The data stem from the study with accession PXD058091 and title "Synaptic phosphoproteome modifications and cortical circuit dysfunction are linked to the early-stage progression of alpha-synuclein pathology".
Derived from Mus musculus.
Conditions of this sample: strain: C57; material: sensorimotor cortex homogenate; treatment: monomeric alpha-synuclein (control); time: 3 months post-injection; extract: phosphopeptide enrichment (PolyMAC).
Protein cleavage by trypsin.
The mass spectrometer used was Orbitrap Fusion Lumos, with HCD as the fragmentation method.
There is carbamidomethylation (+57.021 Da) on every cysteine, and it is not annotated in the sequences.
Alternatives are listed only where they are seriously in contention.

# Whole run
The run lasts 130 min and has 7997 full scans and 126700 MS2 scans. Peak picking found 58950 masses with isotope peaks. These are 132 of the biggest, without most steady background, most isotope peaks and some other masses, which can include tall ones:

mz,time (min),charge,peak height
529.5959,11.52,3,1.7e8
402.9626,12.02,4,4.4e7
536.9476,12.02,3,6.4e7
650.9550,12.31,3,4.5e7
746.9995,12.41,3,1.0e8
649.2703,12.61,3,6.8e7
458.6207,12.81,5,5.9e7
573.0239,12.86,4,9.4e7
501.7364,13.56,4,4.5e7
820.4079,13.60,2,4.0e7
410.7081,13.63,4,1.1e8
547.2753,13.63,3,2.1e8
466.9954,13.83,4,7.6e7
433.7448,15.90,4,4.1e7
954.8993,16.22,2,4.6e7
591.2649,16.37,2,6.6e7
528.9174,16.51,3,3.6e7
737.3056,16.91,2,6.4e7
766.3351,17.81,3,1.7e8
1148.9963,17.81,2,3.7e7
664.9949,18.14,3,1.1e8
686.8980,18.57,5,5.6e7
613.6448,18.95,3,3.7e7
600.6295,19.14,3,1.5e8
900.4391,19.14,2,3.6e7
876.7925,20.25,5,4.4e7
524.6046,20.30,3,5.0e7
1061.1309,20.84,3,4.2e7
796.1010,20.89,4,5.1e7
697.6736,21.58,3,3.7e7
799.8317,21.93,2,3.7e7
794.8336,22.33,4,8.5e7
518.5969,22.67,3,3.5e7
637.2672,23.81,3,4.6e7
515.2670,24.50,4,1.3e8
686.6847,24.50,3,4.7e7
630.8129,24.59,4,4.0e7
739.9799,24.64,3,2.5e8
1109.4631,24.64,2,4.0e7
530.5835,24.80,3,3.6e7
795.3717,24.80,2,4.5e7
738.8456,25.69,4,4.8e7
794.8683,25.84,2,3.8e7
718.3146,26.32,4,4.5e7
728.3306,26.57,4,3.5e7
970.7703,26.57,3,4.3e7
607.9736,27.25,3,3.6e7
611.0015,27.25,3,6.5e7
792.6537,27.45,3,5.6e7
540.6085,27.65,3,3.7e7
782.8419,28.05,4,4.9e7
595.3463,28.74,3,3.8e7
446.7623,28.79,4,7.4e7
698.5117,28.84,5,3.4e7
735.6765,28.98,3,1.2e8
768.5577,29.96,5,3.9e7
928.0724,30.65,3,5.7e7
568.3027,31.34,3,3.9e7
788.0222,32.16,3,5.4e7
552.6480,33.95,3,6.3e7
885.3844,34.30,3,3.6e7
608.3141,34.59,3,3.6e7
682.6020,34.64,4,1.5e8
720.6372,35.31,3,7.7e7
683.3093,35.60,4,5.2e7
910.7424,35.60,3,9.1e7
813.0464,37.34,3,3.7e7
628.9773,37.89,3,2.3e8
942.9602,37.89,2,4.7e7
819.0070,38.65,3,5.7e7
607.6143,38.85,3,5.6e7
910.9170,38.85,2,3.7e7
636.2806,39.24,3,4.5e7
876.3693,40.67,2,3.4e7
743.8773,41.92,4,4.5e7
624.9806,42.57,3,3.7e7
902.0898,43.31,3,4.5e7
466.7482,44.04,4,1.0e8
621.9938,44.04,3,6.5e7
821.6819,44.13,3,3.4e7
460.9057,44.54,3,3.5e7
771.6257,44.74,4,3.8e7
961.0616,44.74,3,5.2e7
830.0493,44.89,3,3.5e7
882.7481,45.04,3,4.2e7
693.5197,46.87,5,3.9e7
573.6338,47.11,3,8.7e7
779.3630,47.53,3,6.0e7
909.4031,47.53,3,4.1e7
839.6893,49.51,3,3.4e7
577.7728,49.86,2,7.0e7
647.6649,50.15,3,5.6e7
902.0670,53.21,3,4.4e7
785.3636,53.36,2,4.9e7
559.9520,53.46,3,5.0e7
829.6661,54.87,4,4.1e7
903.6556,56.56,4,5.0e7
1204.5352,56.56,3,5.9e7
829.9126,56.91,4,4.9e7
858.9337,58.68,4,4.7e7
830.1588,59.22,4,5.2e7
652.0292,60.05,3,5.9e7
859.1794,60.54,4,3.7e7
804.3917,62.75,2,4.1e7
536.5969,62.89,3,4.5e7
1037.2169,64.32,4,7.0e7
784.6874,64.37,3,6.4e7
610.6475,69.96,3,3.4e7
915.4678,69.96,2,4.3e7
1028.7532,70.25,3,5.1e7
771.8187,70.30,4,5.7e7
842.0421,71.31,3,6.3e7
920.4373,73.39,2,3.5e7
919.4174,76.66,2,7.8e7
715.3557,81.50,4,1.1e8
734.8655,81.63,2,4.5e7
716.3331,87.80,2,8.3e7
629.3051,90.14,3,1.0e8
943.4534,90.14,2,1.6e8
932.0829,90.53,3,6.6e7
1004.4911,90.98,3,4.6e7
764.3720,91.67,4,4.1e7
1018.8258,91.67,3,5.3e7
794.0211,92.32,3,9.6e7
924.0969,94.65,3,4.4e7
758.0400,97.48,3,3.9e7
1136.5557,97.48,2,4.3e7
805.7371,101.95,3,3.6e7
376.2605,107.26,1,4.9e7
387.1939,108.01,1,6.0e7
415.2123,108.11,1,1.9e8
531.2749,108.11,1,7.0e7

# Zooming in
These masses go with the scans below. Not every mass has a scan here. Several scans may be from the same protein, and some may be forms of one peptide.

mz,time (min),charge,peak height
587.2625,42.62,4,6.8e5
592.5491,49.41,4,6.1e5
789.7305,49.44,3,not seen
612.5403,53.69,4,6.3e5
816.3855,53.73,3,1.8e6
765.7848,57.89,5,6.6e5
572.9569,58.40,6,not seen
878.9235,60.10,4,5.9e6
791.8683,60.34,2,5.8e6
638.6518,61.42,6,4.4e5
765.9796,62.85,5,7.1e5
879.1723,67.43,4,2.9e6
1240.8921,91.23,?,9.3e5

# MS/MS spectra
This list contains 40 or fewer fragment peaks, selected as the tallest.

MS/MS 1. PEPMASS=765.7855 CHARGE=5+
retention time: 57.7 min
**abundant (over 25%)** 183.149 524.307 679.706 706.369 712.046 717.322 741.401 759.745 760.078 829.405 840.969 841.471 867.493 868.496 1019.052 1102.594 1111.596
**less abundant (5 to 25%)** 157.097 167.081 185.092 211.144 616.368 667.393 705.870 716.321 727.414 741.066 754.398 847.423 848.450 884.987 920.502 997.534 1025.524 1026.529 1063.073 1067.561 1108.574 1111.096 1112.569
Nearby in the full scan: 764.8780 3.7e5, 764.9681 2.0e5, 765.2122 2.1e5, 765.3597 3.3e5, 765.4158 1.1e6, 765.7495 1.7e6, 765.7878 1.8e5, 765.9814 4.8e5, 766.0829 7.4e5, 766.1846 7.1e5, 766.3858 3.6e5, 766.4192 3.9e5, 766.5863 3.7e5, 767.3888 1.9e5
Sequences that fit:
1. IAKTPS[+79.9663]PPEEPS[+79.9663]PLPSPTASPNHTLAPASPAPVRPR | 25%
2. IAKT[+79.9663]PS[+79.9663]PPEEPSPLPSPTASPNHTLAPASPAPVRPR | 20%
3. IAKT[+79.9663]PSPPEEPS[+79.9663]PLPSPTASPNHTLAPASPAPVRPR | 10%
The site of the modification is ambiguous.
Source protein: Amphiphysin (Amph, Q7TQF7), if the peptide is right
Ion assignments, assuming the first:
- 524.31: y10++
- 616.37: y12++
- 840.97: y16++
- 1019.05: y20++
- 679.71: y20+++
- 1111.10: y22++
- 741.07: y22+++
- 741.40: y22+++ M+1
- 841.47: y16++ M+1
- 1111.60: y22++ M+1

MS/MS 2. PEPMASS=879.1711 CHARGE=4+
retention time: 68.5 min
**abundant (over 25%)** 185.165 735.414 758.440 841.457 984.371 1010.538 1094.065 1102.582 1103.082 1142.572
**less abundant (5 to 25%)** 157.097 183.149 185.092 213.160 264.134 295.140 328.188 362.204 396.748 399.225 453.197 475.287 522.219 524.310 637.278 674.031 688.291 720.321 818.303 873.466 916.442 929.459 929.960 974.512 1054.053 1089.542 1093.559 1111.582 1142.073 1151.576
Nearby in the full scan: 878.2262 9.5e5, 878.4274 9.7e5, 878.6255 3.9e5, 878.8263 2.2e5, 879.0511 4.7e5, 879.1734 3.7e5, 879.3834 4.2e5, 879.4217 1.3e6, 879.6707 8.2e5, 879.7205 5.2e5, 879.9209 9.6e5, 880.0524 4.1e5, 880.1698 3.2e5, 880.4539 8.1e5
Sequences that fit:
1. TPSPPEEPS[+79.9663]PLPS[+79.9663]PTASPN[+0.9840]HTLAPASPAPVRPR | 30%
Source protein: Amphiphysin (Amph, Q7TQF7), if the peptide is right
Ion assignments:
- 396.75: y7++
- 524.31: y10++
- 841.46: y16++
- 1151.58: y22++
- 1010.54: y20-H2O++
- 1054.05: y21-H3PO4++
- 1102.58: y22-H3PO4++
- 1142.57: y22-H2O++
- 720.32: b7-H2O+
- 984.37: b9-H2O+
- 453.20: internal PPEE
- 1103.08: y22-H3PO4++ M+1

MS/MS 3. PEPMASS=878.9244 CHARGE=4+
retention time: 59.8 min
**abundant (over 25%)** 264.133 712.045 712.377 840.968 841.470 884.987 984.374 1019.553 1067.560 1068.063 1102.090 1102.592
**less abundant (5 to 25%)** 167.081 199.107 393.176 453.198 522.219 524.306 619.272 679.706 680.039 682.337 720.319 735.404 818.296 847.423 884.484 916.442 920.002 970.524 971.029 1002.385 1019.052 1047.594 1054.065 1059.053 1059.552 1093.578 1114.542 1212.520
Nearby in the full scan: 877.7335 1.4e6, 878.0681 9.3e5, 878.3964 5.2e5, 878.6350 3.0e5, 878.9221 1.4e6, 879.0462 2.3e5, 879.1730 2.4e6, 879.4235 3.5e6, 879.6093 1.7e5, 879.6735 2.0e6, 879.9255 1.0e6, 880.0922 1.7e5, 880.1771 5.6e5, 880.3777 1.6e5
Sequences that fit:
1. TPS[+79.9663]PPEEPSPLPS[+79.9663]PTASPNHTLAPASPAPVRPR | 80%
2. T[+79.9663]PSPPEEPSPLPS[+79.9663]PTASPNHTLAPASPAPVRPR | 5%
The site of the modification is ambiguous.
Source protein: Amphiphysin (Amph, Q7TQF7)
Ion assignments, assuming the first:
- 1047.59: y10+
- 524.31: y10++
- 840.97: y16++
- 884.48: y17++
- 920.00: y18++
- 970.52: y19++
- 1019.05: y20++
- 679.71: y20+++
- 199.11: b2+
- 818.30: b7+
- 1002.39: b9+
- 1212.52: b11+
- 1102.09: y22-H3PO4++
- 720.32: b7-H3PO4+
- 984.37: b9-H2O+
- 1114.54: b11-H3PO4+
- 453.20: internal PPEE
- 680.04: y20+++ M+1
- 841.47: y16++ M+1
- 884.99: y17++ M+1
- 971.03: y19++ M+1
- 1019.55: y20++ M+1
- 1102.59: y22-H3PO4++ M+1

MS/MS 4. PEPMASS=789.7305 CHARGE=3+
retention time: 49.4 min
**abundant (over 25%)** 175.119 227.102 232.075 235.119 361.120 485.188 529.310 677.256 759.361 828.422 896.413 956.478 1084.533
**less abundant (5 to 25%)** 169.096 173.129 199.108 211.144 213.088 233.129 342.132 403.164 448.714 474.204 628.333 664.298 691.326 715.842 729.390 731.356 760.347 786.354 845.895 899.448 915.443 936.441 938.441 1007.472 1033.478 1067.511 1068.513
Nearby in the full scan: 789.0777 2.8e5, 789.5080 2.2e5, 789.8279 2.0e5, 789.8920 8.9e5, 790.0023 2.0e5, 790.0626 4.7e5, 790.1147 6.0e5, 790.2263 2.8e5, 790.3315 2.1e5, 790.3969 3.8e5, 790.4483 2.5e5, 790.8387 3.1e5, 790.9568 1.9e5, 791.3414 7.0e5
Sequences that fit:
1. LGDQHADKAFSIQGAPSDSGPLR | 90%
Source protein: Amphiphysin (Amph, Q7TQF7)
Ion assignments:
- 175.12: y1+
- 529.31: y5+
- 731.36: y7+
- 828.42: y8+
- 899.45: y9+
- 956.48: y10+
- 1084.53: y11+
- 936.44: b9+
- 1067.51: y11-NH3+
- 1068.51: y11-NH3+ M+1

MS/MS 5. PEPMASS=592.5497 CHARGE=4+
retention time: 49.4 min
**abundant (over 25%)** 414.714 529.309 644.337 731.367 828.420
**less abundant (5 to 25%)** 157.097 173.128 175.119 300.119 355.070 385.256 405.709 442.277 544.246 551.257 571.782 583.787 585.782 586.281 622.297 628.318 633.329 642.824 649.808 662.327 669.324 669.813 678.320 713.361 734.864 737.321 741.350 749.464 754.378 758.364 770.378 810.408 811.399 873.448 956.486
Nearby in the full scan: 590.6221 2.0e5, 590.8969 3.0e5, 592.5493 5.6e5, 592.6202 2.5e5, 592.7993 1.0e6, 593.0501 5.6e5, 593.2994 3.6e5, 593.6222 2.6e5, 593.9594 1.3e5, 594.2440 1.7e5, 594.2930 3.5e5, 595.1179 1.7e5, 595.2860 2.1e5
Same neutral mass as scan 4, at another charge and at about the same time. Shared peaks include that scan's y1+, y5+, y7+, y8+ and y10+.
Sequences that fit:
1. LGDQHADKAFSIQGAPSDSGPLR | 99%
Source protein: Amphiphysin (Amph, Q7TQF7)
Ion assignments:
- 175.12: y1+
- 385.26: y3+
- 442.28: y4+
- 529.31: y5+
- 644.34: y6+
- 731.37: y7+
- 828.42: y8+
- 414.71: y8++
- 956.49: y10+
- 642.82: y13++
- 873.45: y17++
- 551.26: b5+
- 622.30: b6+
- 737.32: b7+
- 585.78: b11++
- 734.86: b14++
- 770.38: b15++
- 713.36: y7-H2O+
- 810.41: y8-H2O+
- 811.40: y8-NH3+
- 405.71: y8-H2O++
- 300.12: internal PSD
- 586.28: b11++ M+1

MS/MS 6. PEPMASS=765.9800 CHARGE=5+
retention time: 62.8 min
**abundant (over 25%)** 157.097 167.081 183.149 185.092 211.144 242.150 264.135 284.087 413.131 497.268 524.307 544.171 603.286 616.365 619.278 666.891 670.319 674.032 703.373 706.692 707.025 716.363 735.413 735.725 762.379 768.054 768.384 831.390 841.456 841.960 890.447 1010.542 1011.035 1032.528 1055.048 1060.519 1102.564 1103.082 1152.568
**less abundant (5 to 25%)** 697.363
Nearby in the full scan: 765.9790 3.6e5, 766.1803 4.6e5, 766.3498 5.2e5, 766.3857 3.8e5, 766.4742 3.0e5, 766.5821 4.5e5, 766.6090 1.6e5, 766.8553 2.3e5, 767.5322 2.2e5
Sequences that fit:
1. IAKTPS[+79.9663]PPEEPSPLPS[+79.9663]PTASPN[+0.9840]HTLAPASPAPVRPR | 55%
Source protein: Amphiphysin (Amph, Q7TQF7), if the peptide is right
Ion assignments:
- 524.31: y10++
- 616.37: y12++
- 666.89: y13++
- 735.41: y14++
- 841.46: y16++
- 768.05: y22+++
- 1010.54: y20-H2O++
- 1011.04: y20-NH3++
- 1102.56: y22-H3PO4++
- 1032.53: b10-H3PO4+
- 762.38: p-H2O^5
- 841.96: y16++ M+1

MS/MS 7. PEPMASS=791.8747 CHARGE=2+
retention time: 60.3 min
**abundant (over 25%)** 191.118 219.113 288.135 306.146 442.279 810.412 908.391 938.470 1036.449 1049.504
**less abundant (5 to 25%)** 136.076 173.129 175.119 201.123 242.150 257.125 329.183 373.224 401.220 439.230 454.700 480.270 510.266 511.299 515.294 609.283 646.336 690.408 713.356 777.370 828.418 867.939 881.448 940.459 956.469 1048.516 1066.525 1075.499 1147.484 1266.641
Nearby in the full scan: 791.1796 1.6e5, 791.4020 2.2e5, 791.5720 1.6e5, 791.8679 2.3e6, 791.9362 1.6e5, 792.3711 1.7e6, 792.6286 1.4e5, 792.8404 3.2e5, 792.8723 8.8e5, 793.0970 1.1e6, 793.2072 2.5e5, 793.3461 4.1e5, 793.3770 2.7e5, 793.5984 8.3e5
Sequences that fit:
1. AFSIQGAPSDS[+79.9663]GPLR | 90%
Source protein: Amphiphysin (Amph, Q7TQF7)
Ion assignments:
- 175.12: y1+
- 442.28: y4+
- 609.28: y5+
- 908.39: y8+
- 454.70: y8++
- 1036.45: y10+
- 219.11: b2+
- 306.15: b3+
- 511.30: y5-H3PO4+
- 713.36: y7-H3PO4+
- 810.41: y8-H3PO4+
- 881.45: y9-H3PO4+
- 938.47: y10-H3PO4+
- 1066.53: y11-H3PO4+
- 1147.48: y11-NH3+
- 1266.64: y13-H3PO4+
- 288.14: b3-H2O+
- 401.22: b4-H2O+
- 191.12: a2+
- 173.13: internal SI-CO
- 201.12: internal SI
- 242.15: internal IQ
- 257.13: internal QGA
- 329.18: internal SIQ

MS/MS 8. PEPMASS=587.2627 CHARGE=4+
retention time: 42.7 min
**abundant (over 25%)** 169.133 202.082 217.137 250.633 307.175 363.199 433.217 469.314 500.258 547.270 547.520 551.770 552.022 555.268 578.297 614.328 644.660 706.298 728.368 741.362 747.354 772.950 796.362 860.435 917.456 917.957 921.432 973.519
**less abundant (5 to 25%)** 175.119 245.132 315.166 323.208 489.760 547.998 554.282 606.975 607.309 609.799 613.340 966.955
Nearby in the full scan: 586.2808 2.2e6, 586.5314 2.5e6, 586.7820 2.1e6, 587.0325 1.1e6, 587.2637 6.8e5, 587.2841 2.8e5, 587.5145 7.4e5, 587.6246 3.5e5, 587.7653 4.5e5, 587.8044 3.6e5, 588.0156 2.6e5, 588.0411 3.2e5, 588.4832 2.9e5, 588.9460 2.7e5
Sequences that fit:
1. ASVGS[+79.9663]PGGSSEAHMAEPTLSTHR | 30%
2. ASVGSPGGS[+79.9663]SEAHMAEPTLSTHR | 10%
3. ASVGSPGGSS[+79.9663]EAHMAEPTLSTHR | 10%
4. ASVGSPGGSSEAHMAEPT[+79.9663]LSTHR | 5%
The site of the modification is ambiguous.
Source protein: Signal-induced proliferation-associated 1-like protein 3 (Sipa1l3, G3X9J0), if the peptide is right
Ion assignments, assuming the first:
- 175.12: y1+
- 500.26: y4+
- 250.63: y4++
- 613.34: y5+
- 307.18: y5++
- 315.17: b4+

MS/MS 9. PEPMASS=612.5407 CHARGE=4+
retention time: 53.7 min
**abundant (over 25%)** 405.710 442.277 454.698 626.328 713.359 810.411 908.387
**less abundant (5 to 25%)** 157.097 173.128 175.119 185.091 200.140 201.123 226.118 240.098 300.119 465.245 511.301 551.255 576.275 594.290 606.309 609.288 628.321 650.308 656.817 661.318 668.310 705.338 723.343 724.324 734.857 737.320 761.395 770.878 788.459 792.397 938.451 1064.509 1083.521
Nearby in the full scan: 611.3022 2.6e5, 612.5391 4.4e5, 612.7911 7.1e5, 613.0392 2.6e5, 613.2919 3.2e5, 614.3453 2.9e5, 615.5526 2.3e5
Compared with scan 5, the neutral mass is about 79.96 Da heavier. The peaks in common include scan 5's b5+, b7+, b14++, y1+ and y4+. Moved by the same mass, divided by the ion's charge: scan 5's y8+ to 908.39, y8++ to 454.70.
Sequences that fit:
1. LGDQHADKAFSIQGAPSDS[+79.9663]GPLR | 98%
Source protein: Amphiphysin (Amph, Q7TQF7)
Ion assignments:
- 175.12: y1+
- 442.28: y4+
- 908.39: y8+
- 454.70: y8++
- 609.29: y17+++
- 551.26: b5+
- 737.32: b7+
- 1083.52: b10+
- 734.86: b14++
- 511.30: y5-H3PO4+
- 626.33: y6-H3PO4+
- 713.36: y7-H3PO4+
- 810.41: y8-H3PO4+
- 405.71: y8-H3PO4++
- 157.10: internal PS-CO
- 173.13: internal SI-CO
- 185.09: internal PS
- 200.14: internal KA
- 201.12: internal SI
- 226.12: internal GAP
- 300.12: internal PSD

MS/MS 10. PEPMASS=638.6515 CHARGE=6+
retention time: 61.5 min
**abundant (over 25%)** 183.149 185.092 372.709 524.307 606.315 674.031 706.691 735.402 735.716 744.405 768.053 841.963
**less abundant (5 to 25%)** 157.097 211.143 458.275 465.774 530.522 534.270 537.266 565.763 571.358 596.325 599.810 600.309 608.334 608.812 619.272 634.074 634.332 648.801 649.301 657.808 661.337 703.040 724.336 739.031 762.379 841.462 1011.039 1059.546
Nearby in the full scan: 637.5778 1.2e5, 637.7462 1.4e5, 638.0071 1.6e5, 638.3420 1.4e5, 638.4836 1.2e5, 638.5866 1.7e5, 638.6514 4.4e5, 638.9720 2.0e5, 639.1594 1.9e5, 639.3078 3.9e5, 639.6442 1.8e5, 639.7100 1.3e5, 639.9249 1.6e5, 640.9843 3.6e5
Sequences that fit: unknown

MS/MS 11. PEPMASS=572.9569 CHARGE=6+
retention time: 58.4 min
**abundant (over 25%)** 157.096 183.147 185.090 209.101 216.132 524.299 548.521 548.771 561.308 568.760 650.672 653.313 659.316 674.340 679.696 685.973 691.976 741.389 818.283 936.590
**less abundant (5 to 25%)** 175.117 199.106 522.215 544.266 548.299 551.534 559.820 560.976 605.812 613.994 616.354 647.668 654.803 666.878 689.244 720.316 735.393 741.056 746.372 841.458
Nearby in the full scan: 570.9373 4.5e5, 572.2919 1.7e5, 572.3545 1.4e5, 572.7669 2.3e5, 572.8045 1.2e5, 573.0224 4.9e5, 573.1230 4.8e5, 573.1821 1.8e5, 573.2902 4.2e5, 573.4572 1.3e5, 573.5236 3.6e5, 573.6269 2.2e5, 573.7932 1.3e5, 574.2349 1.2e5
Sequences that fit:
1. TPS[+79.9663]PPEEPSPLPSPTASPNHTLAPASPAPVRPR | 65%
2. T[+79.9663]PSPPEEPSPLPSPTASPNHTLAPASPAPVRPR | 10%
3. TPSPPEEPSPLPSPTAS[+79.9663]PNHTLAPASPAPVRPR | 5%
The site of the modification is ambiguous.
Source protein: Amphiphysin (Amph, Q7TQF7), if the peptide is right
Ion assignments, assuming the first:
- 175.12: y1+
- 524.30: y10++
- 559.82: y11++
- 616.35: y12++
- 666.88: y13++
- 560.98: y16+++
- 679.70: y20+++
- 741.06: y22+++
- 199.11: b2+
- 689.24: b6+
- 818.28: b7+
- 720.32: b7-H3PO4+
- 561.31: y16+++ M+1
- 741.39: y22+++ M+1

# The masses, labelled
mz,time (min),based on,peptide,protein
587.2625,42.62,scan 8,ASVGS[+79.9663]PGGSSEAHMAEPTLSTHR (only a guess),"Sipa1l3, if the peptide is right"
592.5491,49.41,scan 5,LGDQHADKAFSIQGAPSDSGPLR,Amph
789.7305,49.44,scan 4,LGDQHADKAFSIQGAPSDSGPLR,Amph
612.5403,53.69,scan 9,LGDQHADKAFSIQGAPSDS[+79.9663]GPLR,Amph
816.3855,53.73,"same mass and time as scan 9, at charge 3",LGDQHADKAFSIQGAPSDS[+79.9663]GPLR,Amph
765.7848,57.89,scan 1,IAKTPS[+79.9663]PPEEPS[+79.9663]PLPSPTASPNHTLAPASPAPVRPR (only a guess),"Amph, if the peptide is right"
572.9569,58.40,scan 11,TPS[+79.9663]PPEEPSPLPSPTASPNHTLAPASPAPVRPR (uncertain),"Amph, if the peptide is right"
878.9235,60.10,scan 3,TPS[+79.9663]PPEEPSPLPS[+79.9663]PTASPNHTLAPASPAPVRPR (site uncertain),Amph
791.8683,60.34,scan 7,AFSIQGAPSDS[+79.9663]GPLR,Amph
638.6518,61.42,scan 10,unknown,-
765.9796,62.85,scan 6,IAKTPS[+79.9663]PPEEPSPLPS[+79.9663]PTASPN[+0.9840]HTLAPASPAPVRPR (uncertain),"Amph, if the peptide is right"
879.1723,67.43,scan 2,TPSPPEEPS[+79.9663]PLPS[+79.9663]PTASPN[+0.9840]HTLAPASPAPVRPR (only a guess),"Amph, if the peptide is right"
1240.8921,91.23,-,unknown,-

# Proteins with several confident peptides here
- Scans 3, 4, 5, 7 and 9: 3 peptides of Amphiphysin (Amph, Q7TQF7). These scans cover residues 234-256 and 260-292 of its 686 residues. Scans 1, 2, 6 and 11 may belong here too.